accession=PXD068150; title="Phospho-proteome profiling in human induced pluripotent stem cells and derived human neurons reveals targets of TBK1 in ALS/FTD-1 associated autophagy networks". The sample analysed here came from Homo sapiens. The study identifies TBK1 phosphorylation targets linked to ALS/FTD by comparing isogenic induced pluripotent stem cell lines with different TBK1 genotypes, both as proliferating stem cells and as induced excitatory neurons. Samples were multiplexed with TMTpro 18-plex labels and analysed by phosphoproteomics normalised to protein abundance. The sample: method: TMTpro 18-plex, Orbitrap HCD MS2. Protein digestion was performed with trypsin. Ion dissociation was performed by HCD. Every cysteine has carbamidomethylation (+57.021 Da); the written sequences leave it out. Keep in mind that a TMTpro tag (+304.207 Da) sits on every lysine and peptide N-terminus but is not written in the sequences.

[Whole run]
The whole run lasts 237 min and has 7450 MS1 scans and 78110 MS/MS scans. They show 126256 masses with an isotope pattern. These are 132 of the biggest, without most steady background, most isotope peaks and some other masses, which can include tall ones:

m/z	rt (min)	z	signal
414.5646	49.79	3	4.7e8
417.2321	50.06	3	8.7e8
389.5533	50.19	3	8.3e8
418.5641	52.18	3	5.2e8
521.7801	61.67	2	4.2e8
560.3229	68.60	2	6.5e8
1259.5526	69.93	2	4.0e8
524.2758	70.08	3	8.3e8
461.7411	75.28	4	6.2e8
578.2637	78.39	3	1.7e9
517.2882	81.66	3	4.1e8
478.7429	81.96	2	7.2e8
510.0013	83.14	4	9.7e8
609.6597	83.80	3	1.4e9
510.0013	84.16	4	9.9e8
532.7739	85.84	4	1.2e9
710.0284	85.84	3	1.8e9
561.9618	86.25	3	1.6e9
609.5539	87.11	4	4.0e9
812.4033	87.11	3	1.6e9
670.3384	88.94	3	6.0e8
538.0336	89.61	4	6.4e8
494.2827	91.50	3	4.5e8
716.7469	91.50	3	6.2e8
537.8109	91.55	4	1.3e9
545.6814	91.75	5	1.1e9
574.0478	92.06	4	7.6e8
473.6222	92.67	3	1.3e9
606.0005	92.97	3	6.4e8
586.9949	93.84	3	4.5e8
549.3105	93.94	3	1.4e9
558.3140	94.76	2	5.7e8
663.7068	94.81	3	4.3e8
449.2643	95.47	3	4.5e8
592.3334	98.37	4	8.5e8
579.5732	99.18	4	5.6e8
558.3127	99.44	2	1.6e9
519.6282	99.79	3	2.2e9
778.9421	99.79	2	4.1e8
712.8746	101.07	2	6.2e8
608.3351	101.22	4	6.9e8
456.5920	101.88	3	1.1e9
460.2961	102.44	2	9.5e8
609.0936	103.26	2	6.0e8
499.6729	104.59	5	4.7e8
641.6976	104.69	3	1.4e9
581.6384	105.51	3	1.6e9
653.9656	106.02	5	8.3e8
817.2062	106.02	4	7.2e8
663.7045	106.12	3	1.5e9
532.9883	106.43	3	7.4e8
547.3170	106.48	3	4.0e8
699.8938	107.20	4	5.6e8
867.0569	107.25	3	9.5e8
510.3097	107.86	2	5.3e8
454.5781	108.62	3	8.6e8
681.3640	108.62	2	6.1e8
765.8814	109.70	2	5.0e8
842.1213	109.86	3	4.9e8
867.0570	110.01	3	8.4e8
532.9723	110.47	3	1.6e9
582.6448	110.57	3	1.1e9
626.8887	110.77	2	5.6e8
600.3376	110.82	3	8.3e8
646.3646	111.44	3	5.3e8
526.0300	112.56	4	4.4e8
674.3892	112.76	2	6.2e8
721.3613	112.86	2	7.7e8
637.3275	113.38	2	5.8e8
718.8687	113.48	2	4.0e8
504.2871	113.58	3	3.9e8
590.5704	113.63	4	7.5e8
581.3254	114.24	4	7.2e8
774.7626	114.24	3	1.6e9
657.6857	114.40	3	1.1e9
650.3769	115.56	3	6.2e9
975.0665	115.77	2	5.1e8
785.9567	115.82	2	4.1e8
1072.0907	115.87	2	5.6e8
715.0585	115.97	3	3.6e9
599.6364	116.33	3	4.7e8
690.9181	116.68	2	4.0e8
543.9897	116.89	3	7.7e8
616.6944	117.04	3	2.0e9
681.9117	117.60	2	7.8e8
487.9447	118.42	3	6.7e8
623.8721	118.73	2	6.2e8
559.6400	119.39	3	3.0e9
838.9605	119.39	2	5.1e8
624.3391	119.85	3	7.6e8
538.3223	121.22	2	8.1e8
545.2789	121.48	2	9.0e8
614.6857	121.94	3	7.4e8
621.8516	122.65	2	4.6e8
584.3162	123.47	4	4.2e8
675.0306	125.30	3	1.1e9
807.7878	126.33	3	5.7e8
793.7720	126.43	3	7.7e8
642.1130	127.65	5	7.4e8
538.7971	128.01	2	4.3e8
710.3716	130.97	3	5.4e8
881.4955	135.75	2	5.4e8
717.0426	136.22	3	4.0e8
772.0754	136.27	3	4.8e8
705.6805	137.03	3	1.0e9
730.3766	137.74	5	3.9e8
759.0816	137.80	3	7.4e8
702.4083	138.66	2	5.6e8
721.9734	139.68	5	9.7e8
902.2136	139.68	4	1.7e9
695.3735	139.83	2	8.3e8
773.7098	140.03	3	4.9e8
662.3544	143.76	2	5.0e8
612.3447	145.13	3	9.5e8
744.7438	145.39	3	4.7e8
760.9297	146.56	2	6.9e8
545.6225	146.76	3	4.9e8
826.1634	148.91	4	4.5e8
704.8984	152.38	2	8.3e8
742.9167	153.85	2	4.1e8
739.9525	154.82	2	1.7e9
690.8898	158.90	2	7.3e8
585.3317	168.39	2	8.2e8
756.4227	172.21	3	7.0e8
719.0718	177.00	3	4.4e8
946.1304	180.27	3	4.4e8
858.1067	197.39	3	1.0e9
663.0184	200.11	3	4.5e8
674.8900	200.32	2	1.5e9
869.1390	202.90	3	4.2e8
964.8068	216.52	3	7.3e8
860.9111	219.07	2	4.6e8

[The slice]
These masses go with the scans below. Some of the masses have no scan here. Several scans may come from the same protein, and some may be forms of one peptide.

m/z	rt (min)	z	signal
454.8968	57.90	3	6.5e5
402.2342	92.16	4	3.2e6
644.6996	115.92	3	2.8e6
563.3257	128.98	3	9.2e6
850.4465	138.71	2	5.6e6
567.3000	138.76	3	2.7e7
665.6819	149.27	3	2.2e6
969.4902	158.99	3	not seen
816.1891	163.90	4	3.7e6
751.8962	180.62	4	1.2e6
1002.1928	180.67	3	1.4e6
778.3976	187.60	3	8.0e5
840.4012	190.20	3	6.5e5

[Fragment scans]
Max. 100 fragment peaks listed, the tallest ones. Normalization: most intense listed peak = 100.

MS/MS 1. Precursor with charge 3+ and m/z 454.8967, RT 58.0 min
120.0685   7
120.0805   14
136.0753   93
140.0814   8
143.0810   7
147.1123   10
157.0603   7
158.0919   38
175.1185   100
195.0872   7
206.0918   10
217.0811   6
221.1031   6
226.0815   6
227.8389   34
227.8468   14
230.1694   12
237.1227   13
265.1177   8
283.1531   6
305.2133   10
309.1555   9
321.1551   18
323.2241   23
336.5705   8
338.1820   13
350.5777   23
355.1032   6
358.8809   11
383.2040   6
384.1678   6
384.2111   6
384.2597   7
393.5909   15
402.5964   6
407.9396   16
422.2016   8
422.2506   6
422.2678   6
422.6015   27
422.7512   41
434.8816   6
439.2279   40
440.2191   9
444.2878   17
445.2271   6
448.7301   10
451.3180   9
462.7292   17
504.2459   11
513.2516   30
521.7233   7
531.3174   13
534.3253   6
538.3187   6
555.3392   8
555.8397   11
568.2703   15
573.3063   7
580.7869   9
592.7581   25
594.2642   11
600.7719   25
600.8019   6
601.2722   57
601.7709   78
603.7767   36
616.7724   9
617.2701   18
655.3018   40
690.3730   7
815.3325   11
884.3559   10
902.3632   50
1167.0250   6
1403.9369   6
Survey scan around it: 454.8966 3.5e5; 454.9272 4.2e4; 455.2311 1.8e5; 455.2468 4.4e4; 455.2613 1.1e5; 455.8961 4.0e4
Likeliest peptide: RSCSETYR
Estimated confidence: 99%
Protein: Signal-induced proliferation-associated 1-like protein 1 (SIPA1L1, O43166)
Fragment ions: immonium Y (136.0753); y1-NH3 (158.0919); y1 (175.1185); tag ion (305.2133); y2-NH3 (321.1551); y2 (338.1820); y3-NH3 (422.2016); y3 (439.2279); b5^2+ (462.7292); b6-H2O^2+ (504.2459); b6^2+ (513.2516); b2-NH3 (531.3174); y4 (568.2703); y5 (655.3018); y6 (815.3325); y7-H2O (884.3559); y7 (902.3632)

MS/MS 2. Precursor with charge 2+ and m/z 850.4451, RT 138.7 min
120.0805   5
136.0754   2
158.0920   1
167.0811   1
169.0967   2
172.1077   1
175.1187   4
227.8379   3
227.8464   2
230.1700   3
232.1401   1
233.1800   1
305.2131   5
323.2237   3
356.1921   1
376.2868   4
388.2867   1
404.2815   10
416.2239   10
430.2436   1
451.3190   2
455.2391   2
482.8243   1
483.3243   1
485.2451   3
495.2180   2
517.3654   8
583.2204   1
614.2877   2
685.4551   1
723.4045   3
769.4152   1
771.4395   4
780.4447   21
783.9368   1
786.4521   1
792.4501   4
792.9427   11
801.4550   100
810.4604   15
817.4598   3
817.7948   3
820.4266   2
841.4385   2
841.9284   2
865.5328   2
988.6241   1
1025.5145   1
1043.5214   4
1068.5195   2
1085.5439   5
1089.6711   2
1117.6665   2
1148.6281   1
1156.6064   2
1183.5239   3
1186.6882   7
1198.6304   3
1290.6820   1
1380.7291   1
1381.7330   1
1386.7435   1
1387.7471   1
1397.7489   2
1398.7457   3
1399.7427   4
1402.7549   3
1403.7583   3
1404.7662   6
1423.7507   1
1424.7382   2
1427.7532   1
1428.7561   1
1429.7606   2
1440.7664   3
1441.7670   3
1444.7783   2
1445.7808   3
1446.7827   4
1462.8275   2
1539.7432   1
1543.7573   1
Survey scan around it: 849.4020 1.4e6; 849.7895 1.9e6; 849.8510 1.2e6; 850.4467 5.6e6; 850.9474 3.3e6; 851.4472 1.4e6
Likeliest peptide: VLPAFRES(+79.97)PSGR
Estimated confidence: 99%
Protein: Signal-induced proliferation-associated 1-like protein 1 (SIPA1L1, O43166)
Fragment ions: immonium F (120.0805); y1-NH3 (158.0920); int(PA) (169.0967); y1 (175.1187); y2 (232.1401); tag ion (305.2131); a1 (376.2868); b1 (404.2815); y4 (416.2239); y5-H3PO4 (485.2451); b2 (517.3654); y5 (583.2204); y6-H3PO4 (614.2877); b4 (685.4551); precursor-H3PO4^2+ (801.4550); precursor-H2O^2+ (841.4385); precursor-NH3^2+ (841.9284); b6 (988.6241); y10-H3PO4 (1085.5439); a7 (1089.6711); b7 (1117.6665); y10 (1183.5239); b8-H3PO4 (1186.6882); y11-H3PO4 (1198.6304)

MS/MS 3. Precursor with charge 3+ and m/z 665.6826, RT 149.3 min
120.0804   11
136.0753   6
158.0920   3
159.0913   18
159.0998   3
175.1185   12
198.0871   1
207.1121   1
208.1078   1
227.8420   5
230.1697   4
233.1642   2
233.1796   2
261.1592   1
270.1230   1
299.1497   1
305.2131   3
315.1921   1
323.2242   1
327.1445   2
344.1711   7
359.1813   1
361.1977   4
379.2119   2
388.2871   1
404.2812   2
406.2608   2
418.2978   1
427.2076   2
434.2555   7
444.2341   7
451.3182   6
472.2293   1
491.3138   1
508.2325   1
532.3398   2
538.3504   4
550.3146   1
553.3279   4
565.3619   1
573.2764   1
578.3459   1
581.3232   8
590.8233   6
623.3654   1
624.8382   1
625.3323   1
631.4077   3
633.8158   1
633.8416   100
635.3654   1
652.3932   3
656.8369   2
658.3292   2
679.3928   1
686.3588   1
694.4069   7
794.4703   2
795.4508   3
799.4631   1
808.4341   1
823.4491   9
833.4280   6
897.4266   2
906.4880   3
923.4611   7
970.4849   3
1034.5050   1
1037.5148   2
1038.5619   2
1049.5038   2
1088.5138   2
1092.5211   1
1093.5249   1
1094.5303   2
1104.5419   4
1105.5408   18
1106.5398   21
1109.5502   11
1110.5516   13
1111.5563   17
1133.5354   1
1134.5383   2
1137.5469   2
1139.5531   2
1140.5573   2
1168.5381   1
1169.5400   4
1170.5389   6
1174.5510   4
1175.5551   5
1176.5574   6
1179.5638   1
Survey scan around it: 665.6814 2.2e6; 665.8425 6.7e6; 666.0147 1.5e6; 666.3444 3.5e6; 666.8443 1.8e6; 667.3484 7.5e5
Likeliest peptide: VSSTEDWSFNSK
Estimated confidence: 99%
Protein: Beta-mannosidase (MANBA, O00462)
Fragment ions: immonium F (120.0804); immonium W (159.0913); tag ion (305.2131); b1 (404.2812); y1 (451.3182); b2 (491.3138); y2 (538.3504); b3 (578.3459); y3-NH3 (635.3654); y3 (652.3932); b4 (679.3928); y4 (799.4631); b5 (808.4341); b6 (923.4611); b7 (1109.5502); b7 iso1 (1110.5516); b7 iso2 (1111.5563)
Probable co-eluting peptide: EFIEM(+15.99)WR (2+), giving y1 (175.1185); y2 (361.1977); y3 (508.2325); b2 (581.3232); b3 (694.4069); b4 (823.4491); y6 (897.4266); b5 (970.4849)

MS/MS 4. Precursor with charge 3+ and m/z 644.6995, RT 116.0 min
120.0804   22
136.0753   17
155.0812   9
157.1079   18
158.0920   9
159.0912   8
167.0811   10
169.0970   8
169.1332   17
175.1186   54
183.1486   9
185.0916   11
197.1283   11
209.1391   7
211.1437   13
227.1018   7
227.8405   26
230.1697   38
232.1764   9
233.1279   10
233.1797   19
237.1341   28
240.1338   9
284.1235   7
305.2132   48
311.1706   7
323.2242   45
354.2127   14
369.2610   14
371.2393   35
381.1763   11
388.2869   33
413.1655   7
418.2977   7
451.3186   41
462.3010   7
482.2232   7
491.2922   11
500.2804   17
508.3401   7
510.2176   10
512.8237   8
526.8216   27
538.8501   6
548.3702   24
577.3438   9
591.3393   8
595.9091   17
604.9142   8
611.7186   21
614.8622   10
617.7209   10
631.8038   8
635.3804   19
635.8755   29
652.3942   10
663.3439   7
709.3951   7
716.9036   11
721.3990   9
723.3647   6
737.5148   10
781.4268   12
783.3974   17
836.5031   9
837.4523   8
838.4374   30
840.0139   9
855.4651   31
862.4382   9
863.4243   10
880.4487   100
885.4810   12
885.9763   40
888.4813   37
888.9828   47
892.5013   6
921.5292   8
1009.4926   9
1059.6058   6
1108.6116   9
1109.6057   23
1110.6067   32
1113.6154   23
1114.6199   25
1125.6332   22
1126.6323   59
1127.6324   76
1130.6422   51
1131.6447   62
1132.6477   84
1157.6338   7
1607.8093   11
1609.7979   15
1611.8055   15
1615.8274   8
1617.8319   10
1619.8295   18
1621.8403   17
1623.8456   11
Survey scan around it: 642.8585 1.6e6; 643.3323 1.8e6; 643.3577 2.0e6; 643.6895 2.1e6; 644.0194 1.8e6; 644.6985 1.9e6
Likeliest peptide: WKEPPGEEPVR
Estimated confidence: 99%
Protein: Spindlin interactor and repressor of chromatin-binding protein (SPINDOC, Q9BUA3)
Fragment ions: y1-H2O (157.1079); y1-NH3 (158.0920); immonium W (159.0912); y1 (175.1186); int(PGE) (284.1235); tag ion (305.2132); y3-NH3 (354.2127); y3 (371.2393); int(EPPG) (381.1763); int(PGEE) (413.1655); b2^2+ (462.3010); b1 (491.2922); y4 (500.2804); int(PPGEE) (510.2176); b3^2+ (526.8216); b7^2+ (716.9036); y10^2+ (721.3990); b8^2+ (781.4268); y7 (783.3974); y8-H2O (862.4382); y8-NH3 (863.4243); y8 (880.4487); y9 (1009.4926)

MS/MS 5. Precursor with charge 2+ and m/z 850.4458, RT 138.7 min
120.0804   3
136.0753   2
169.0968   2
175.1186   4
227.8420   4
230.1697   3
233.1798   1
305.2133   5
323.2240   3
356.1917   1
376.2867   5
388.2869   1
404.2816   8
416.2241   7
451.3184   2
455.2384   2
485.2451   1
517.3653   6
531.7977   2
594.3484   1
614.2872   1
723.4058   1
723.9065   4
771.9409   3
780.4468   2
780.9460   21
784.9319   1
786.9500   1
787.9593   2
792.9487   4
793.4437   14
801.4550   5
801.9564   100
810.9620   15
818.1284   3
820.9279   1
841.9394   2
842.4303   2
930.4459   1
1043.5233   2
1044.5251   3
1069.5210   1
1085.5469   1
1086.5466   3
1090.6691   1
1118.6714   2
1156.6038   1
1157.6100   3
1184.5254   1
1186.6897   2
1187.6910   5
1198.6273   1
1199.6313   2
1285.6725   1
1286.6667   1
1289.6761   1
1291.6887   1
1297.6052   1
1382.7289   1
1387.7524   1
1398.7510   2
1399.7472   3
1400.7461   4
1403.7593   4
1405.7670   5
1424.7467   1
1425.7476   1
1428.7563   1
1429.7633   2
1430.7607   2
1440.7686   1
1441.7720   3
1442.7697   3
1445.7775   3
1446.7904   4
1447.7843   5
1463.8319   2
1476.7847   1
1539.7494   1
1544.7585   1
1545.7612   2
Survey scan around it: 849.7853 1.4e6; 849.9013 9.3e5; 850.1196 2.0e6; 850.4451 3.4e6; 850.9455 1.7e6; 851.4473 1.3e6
The same precursor as scan 2 and at about the same time. The peaks in common include that scan's b1, b2, y1 and y4.
Likeliest peptide: VLPAFRES(+79.97)PSGR
Estimated confidence: 90%
Protein: Signal-induced proliferation-associated 1-like protein 1 (SIPA1L1, O43166)
Fragment ions: immonium F (120.0804); y1 (175.1186); tag ion (305.2133); a1 (376.2867); b1 (404.2816); y4 (416.2241); y5-H3PO4 (485.2451); b2 (517.3653); y6-H3PO4 (614.2872); precursor-H3PO4^2+ (801.4550); precursor-NH3^2+ (841.9394); y10-H3PO4 (1085.5469); b8-H3PO4 (1186.6897); y11-H3PO4 (1198.6273)

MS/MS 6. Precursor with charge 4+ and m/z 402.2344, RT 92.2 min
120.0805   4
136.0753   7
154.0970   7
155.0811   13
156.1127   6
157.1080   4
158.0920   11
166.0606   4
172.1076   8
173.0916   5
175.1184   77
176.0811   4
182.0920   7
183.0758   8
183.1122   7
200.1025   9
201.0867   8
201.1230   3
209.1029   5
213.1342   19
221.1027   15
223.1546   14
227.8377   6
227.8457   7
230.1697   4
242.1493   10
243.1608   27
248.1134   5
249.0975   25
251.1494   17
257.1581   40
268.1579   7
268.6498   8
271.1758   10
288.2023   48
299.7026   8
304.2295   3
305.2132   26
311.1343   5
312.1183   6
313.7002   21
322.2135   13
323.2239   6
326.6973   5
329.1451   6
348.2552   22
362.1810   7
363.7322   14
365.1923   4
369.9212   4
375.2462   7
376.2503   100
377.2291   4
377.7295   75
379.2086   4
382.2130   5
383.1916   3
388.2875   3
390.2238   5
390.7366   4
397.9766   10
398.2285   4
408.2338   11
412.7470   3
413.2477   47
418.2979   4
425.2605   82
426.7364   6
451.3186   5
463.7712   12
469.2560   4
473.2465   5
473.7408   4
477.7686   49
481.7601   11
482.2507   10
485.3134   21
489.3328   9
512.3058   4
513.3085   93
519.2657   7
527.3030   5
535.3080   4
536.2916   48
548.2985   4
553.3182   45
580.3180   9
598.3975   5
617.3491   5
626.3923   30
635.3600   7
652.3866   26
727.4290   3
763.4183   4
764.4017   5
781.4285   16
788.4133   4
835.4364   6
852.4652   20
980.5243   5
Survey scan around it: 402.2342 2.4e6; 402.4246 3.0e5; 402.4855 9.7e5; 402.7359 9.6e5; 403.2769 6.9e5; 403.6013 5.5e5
Likeliest peptide: AHLQAEVQHLR
Estimated confidence: 99%
Protein: Signal-induced proliferation-associated 1-like protein 1 (SIPA1L1, O43166)
Fragment ions: y1-H2O (157.1080); y1-NH3 (158.0920); int(QA-CO) (172.1076); int(AE-CO) (173.0916); y1 (175.1184); int(AE-H2O) (183.0758); int(QA) (200.1025); int(AE) (201.0867); y3^2+ (213.1342); int(HL-CO) (223.1546); int(LQ) (242.1493); int(HL) (251.1494); b2^2+ (257.1581); y4-NH3^2+ (268.6498); y2-NH3 (271.1758); y2 (288.2023); tag ion (305.2132); int(QAE-H2O) (311.1343); b3^2+ (313.7002); y5^2+ (326.6973); int(QAE) (329.1451); a1 (348.2552); int(VQH) (365.1923); b1 (376.2503); b4^2+ (377.7295); int(HLQ) (379.2086); y6-H2O^2+ (382.2130); precursor-NH3^4+ (397.9766); precursor-NH3^4+ iso1 (398.2285); y3-NH3 (408.2338); b5^2+ (413.2477); y3 (425.2605); y7^2+ (426.7364); b6-NH3^2+ (469.2560); b6^2+ (477.7686); y8-H2O^2+ (481.7601); y8-NH3^2+ (482.2507); a2 (485.3134); b2 (513.3085); b7^2+ (527.3030); y4-H2O (535.3080); y4-NH3 (536.2916); y4 (553.3182); a3 (598.3975); b3 (626.3923); y5-NH3 (635.3600); y5 (652.3866); y6-H2O (763.4183); y6-NH3 (764.4017); y6 (781.4285); y7-NH3 (835.4364); y7 (852.4652); y8 (980.5243)

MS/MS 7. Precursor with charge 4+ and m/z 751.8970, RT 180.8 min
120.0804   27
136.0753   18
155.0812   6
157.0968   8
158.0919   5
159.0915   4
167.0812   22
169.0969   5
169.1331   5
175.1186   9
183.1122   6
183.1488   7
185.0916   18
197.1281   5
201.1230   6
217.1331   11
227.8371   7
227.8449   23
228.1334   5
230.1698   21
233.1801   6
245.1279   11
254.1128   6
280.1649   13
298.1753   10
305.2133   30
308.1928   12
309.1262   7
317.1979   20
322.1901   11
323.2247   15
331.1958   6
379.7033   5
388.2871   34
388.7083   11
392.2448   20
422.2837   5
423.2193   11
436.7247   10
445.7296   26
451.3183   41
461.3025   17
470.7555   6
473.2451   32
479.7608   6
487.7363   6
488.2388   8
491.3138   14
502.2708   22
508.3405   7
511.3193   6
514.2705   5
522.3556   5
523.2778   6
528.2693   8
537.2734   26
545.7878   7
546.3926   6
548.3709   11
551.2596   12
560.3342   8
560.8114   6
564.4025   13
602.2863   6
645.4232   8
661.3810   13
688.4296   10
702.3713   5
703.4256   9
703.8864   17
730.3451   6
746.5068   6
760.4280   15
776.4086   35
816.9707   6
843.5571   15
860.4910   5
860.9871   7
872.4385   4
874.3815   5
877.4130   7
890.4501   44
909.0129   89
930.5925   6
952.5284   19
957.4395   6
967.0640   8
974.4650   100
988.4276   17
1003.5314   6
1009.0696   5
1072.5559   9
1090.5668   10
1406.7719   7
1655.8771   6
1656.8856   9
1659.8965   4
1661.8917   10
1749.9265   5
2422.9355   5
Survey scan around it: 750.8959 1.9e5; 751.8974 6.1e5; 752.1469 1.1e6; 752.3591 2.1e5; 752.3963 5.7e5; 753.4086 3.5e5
Likeliest peptide: SVS(+79.97)TDNLSPSLLKPFQEGPSGR
Estimated confidence: 85%
Alternatives: SVST(+79.97)DNLSPSLLKPFQEGPSGR, probability 15%
Protein: Rho GTPase-activating protein 9 (ARHGAP9, Q9BRR9)
Fragment ions (best match): immonium F (120.0804); int(GP) (155.0812); int(SP-CO) (157.0968); y1-NH3 (158.0919); int(SP-H2O) (167.0812); y1 (175.1186); int(LS-H2O) (183.1122); int(SP) (185.0916); int(LS) (201.1230); int(PF-CO) (217.1331); int(NL) (228.1334); int(PF) (245.1279); int(LSP-H2O) (280.1649); int(LSP) (298.1753); tag ion (305.2133); b1 (392.2448); y5 (473.2451); y9^2+ (487.7363); b2 (491.3138); int(LK) (546.3926); b3-H3PO4 (560.3342); y6 (602.2863); b4-H3PO4 (661.3810); y10^2+ (703.8864); y7 (730.3451); int(SLLK) (746.5068); y11^2+ (760.4280); b5-H3PO4 (776.4086); y12^2+ (816.9707); int(PSLLK) (843.5571); y13^2+ (860.4910); y13^2+ iso1 (860.9871); b5 (874.3815); y8 (877.4130); b6-H3PO4 (890.4501); y14^2+ (909.0129); y15^2+ (952.5284); y9-NH3 (957.4395); b13-H3PO4^2+ (967.0640); y9 (974.4650); b6 (988.4276); b7-H3PO4 (1003.5314); y16^2+ (1009.0696); b8-H3PO4 (1090.5668); y10 (1406.7719)

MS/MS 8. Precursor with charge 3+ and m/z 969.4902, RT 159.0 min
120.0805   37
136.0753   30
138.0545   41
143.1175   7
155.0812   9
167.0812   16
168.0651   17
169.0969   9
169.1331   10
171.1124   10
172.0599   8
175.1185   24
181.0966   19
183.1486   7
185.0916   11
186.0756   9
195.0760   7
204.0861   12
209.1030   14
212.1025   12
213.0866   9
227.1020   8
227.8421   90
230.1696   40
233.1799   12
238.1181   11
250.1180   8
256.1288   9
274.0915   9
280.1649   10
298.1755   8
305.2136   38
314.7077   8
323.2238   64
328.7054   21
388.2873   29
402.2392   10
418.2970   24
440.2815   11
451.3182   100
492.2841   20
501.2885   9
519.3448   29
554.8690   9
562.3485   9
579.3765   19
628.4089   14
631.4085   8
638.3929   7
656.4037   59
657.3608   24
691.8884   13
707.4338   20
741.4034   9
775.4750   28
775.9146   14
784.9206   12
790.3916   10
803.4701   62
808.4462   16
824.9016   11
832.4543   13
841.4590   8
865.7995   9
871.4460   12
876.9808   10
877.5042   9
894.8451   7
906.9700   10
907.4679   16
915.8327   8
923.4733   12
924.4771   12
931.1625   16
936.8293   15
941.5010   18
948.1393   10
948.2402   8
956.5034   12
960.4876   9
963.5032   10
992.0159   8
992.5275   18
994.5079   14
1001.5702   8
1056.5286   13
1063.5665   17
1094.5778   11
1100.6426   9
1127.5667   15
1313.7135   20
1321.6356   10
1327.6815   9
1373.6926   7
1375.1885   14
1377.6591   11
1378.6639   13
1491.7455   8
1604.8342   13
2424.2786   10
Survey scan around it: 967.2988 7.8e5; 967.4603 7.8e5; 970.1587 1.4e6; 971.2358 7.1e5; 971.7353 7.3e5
Likeliest peptide: LTHFPTVSGS(+79.97)PASLADSM(+15.99)QQK
Estimated confidence: 80%
Alternatives: LTHFPTVS(+79.97)GSPASLADSM(+15.99)QQK, probability 20%
Protein: Isoform 2 of Signal peptide peptidase (HM13, Q8TCT9-2) (or a close relative)
Fragment ions (best match): immonium F (120.0805); int(PAS-H2O) (238.1181); int(PAS) (256.1288); int(PTV-H2O) (280.1649); int(PTV) (298.1755); tag ion (305.2136); b3^2+ (328.7054); b4^2+ (402.2392); b1 (418.2970); y1 (451.3182); b6-H2O^2+ (492.2841); b6^2+ (501.2885); b2 (519.3448); y2-NH3 (562.3485); y2 (579.3765); a3 (628.4089); b3-H2O (638.3929); b3 (656.4037); b10-H3PO4^2+ (657.3608); y3 (707.4338); b12-H3PO4^2+ (741.4034); a4 (775.4750); b13-H3PO4^2+ (784.9206); b12^2+ (790.3916); b4 (803.4701); b13-H2O^2+ (824.9016); b14-H3PO4^2+ (841.4590); b15-H3PO4^2+ (876.9808); y5-CH4SO (877.5042); y5-NH3 (924.4771); precursor-H3PO4^3+ (936.8293); y5 (941.5010); y6-CH4SO (992.5275); b6 (1001.5702); y6 (1056.5286); y7-CH4SO (1063.5665); b7 (1100.6426); y7 (1127.5667); b10-H3PO4 (1313.7135); y9 (1327.6815)

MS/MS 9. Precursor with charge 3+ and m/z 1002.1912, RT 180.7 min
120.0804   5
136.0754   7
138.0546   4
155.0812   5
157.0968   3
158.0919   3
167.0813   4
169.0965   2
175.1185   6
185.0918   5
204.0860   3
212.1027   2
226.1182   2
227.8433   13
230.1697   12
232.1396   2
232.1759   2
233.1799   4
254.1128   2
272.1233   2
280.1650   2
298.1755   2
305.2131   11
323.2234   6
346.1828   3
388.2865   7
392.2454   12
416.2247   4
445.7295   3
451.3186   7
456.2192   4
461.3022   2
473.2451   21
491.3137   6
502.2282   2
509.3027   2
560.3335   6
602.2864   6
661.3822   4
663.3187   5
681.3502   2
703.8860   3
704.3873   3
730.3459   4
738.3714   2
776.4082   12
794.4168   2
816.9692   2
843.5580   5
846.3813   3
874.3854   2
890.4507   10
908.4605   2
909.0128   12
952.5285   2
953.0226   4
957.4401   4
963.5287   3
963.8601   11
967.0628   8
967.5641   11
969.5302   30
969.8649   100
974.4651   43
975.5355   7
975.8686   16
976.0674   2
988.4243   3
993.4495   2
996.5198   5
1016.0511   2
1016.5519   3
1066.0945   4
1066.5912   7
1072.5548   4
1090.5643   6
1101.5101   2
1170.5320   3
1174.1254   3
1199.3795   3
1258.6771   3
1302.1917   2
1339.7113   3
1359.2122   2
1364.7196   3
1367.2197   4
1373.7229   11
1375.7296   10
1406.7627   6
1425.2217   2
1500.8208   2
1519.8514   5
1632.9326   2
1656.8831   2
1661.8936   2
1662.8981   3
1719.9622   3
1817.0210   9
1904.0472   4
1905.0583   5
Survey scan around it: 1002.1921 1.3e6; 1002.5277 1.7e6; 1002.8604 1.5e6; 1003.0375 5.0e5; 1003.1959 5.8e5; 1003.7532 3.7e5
Same neutral mass as scan 7, at another charge and at about the same time. Recurring here: scan 7's y6, y7, y9, y10, y10^2+, y12^2+, y14^2+ and y15^2+.
Likeliest peptide: SVS(+79.97)TDNLSPSLLKPFQEGPSGR
Estimated confidence: 95%
Protein: Rho GTPase-activating protein 9 (ARHGAP9, Q9BRR9)
Fragment ions: immonium F (120.0804); int(GP) (155.0812); int(SP-CO) (157.0968); y1-NH3 (158.0919); int(SP-H2O) (167.0813); y1 (175.1185); int(SP) (185.0918); y2 (232.1396); int(SPS-H2O) (254.1128); int(SPS) (272.1233); int(LSP-H2O) (280.1650); int(LSP) (298.1755); tag ion (305.2131); b1 (392.2454); y4 (416.2247); y5-NH3 (456.2192); y5 (473.2451); b2 (491.3137); int(PFQE) (502.2282); b3-H3PO4 (560.3335); y6 (602.2864); b4-H3PO4 (661.3822); y10^2+ (703.8860); y10^2+ iso1 (704.3873); y7 (730.3459); b5-H3PO4 (776.4082); y12^2+ (816.9692); int(PSLLK) (843.5580); b5 (874.3854); b6-H3PO4 (890.4507); y14^2+ (909.0128); y15^2+ (952.5285); y15^2+ iso1 (953.0226); y9-NH3 (957.4401); b13-H3PO4^2+ (967.0628); b13-H3PO4^2+ iso1 (967.5641); precursor-H3PO4^3+ (969.5302); precursor-H3PO4^3+ iso1 (969.8649); y9 (974.4651); b6 (988.4243); precursor-NH3^3+ (996.5198); b13^2+ (1016.0511); b13^2+ iso1 (1016.5519); y17^2+ (1066.0945); y17^2+ iso1 (1066.5912); b8-H3PO4 (1090.5643); b7 (1101.5101); b8-H2O (1170.5320); y19^2+ (1174.1254); y10 (1406.7627); b12-H3PO4 (1500.8208); y11 (1519.8514); y12 (1632.9326); y13 (1719.9622); y14 (1817.0210); y15 (1904.0472); y15 iso1 (1905.0583)

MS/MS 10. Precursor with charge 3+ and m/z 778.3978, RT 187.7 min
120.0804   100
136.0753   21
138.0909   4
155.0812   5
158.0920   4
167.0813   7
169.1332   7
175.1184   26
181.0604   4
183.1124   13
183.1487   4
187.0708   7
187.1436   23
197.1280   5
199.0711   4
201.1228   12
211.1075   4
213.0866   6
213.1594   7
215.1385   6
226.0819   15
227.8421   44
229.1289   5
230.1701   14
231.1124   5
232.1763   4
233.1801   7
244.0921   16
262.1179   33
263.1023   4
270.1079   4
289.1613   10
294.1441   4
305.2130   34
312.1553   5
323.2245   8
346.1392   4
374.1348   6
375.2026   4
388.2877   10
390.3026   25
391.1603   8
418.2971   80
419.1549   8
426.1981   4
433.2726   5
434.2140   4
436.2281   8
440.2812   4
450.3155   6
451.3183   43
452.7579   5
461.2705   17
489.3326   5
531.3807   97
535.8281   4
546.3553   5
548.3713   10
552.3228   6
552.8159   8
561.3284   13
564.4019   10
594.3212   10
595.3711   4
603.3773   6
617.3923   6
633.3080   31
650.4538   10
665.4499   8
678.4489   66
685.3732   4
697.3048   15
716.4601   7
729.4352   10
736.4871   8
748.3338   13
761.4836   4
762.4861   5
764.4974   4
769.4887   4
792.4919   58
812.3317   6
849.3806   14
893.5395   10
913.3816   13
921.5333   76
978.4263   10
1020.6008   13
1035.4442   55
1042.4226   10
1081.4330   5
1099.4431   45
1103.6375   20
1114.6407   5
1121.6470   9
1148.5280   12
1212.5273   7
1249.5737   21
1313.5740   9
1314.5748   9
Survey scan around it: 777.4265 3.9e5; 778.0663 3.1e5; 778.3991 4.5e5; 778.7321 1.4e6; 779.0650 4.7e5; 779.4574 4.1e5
Likeliest peptide: ILFNEVTIGETDNM(+15.99)FNR
Estimated confidence: 99%
Protein: Beta-mannosidase (MANBA, O00462)
Fragment ions: immonium F (120.0804); y1-NH3 (158.0920); y1 (175.1184); int(VT-H2O) (183.1124); int(GE) (187.0708); int(TI-CO) (187.1436); int(TI-H2O) (197.1280); int(VT) (201.1228); int(TI) (215.1385); int(NE-H2O) (226.0819); int(NE) (244.0921); int(FN) (262.1179); y2 (289.1613); tag ion (305.2130); int(LFN) (375.2026); a1 (390.3026); int(FNE) (391.1603); b1 (418.2971); y3 (436.2281); b2 (531.3807); y5-CH4SO (633.3080); a3 (650.4538); b3 (678.4489); y5 (697.3048); y6-CH4SO (748.3338); a4 (764.4974); b4 (792.4919); y6 (812.3317); y7-CH4SO (849.3806); a5 (893.5395); y7 (913.3816); b5 (921.5333); y8-CH4SO (978.4263); b6 (1020.6008); y9-CH4SO (1035.4442); y8 (1042.4226); y9-H2O (1081.4330); y9 (1099.4431); b7-H2O (1103.6375); b7 (1121.6470); y10-CH4SO (1148.5280); y10 (1212.5273); y11-CH4SO (1249.5737); y11 (1313.5740); y11 iso1 (1314.5748)

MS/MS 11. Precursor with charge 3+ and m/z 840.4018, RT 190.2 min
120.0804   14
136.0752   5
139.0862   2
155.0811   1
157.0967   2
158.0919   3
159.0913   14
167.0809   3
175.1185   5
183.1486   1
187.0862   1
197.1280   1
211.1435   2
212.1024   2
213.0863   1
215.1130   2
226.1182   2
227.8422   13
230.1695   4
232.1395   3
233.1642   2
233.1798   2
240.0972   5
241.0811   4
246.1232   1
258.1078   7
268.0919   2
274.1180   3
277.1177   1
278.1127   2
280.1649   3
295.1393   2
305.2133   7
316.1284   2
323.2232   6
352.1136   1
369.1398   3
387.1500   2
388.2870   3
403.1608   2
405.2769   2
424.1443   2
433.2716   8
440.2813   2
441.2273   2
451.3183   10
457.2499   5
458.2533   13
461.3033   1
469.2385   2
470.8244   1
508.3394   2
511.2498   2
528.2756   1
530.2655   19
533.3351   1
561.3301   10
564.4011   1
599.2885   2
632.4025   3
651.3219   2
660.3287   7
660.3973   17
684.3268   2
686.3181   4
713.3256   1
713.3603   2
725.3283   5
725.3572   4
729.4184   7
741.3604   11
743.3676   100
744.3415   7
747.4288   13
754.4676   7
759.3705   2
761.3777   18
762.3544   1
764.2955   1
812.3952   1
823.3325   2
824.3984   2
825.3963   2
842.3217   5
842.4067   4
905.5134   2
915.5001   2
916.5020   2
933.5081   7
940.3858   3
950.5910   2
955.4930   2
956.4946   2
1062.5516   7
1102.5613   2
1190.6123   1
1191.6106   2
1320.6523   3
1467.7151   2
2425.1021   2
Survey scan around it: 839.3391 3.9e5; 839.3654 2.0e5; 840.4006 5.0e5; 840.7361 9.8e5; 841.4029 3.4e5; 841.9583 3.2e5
Likeliest peptide: QQVSWEQEFLVGSS(+79.97)PGGSGR
Estimated confidence: 90%
Alternatives: QQVSWEQEFLVGS(+79.97)SPGGSGR, probability 10%
Protein: Spindlin interactor and repressor of chromatin-binding protein (SPINDOC, Q9BUA3)
Fragment ions (best match): immonium F (120.0804); y1-NH3 (158.0919); immonium W (159.0913); y1 (175.1185); int(PGG) (212.1024); y2-NH3 (215.1130); y2 (232.1395); tag ion (305.2133); int(EQE-H2O) (369.1398); int(EQE) (387.1500); int(SWE) (403.1608); a1 (405.2769); b1 (433.2716); y6 (530.2655); a2 (533.3351); b2 (561.3301); y7-H3PO4 (599.2885); a3 (632.4025); b3 (660.3973); y8-H3PO4 (686.3181); b4-H2O (729.4184); b4 (747.4288); y10-H3PO4 (842.4067); a5 (905.5134); b5-H2O (915.5001); b5-H2O iso1 (916.5020); b5 (933.5081); y10 (940.3858); y11-H3PO4 (955.4930); y11-H3PO4 iso1 (956.4946); b6 (1062.5516); y12-H3PO4 (1102.5613); b7 (1190.6123); b7 iso1 (1191.6106)

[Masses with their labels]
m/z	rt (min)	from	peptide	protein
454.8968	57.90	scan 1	RSCSETYR	SIPA1L1
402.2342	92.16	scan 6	AHLQAEVQHLR	SIPA1L1
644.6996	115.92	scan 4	WKEPPGEEPVR	SPINDOC
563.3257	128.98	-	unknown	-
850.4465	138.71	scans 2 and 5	VLPAFRES(+79.97)PSGR	SIPA1L1
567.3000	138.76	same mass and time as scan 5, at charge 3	VLPAFRES(+79.97)PSGR	SIPA1L1
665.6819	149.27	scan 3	VSSTEDWSFNSK	MANBA
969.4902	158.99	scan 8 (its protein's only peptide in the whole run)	LTHFPTVSGS(+79.97)PASLADSM(+15.99)QQK (site uncertain)	HM13 (or a close relative) (rests on one peptide)
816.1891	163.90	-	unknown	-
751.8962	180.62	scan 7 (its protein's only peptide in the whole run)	SVS(+79.97)TDNLSPSLLKPFQEGPSGR (site uncertain)	ARHGAP9 (rests on one peptide)
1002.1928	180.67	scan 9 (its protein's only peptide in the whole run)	SVS(+79.97)TDNLSPSLLKPFQEGPSGR	ARHGAP9 (rests on one peptide)
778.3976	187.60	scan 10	ILFNEVTIGETDNM(+15.99)FNR	MANBA
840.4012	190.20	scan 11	QQVSWEQEFLVGSS(+79.97)PGGSGR (site uncertain)	SPINDOC

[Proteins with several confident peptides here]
- Scans 1, 2, 5 and 6: 3 peptides of Signal-induced proliferation-associated 1-like protein 1 (SIPA1L1, O43166). These scans cover residues 1035-1042, 1248-1259 and 1763-1773 of its 1804 residues.
- Scans 3 and 10: 2 peptides of Beta-mannosidase (MANBA, O00462). These scans cover residues 109-125 and 569-580 of its 879 residues.
- Scans 4 and 11: 2 peptides of Spindlin interactor and repressor of chromatin-binding protein (SPINDOC, Q9BUA3). These scans cover residues 69-88 and 219-229 of its 381 residues.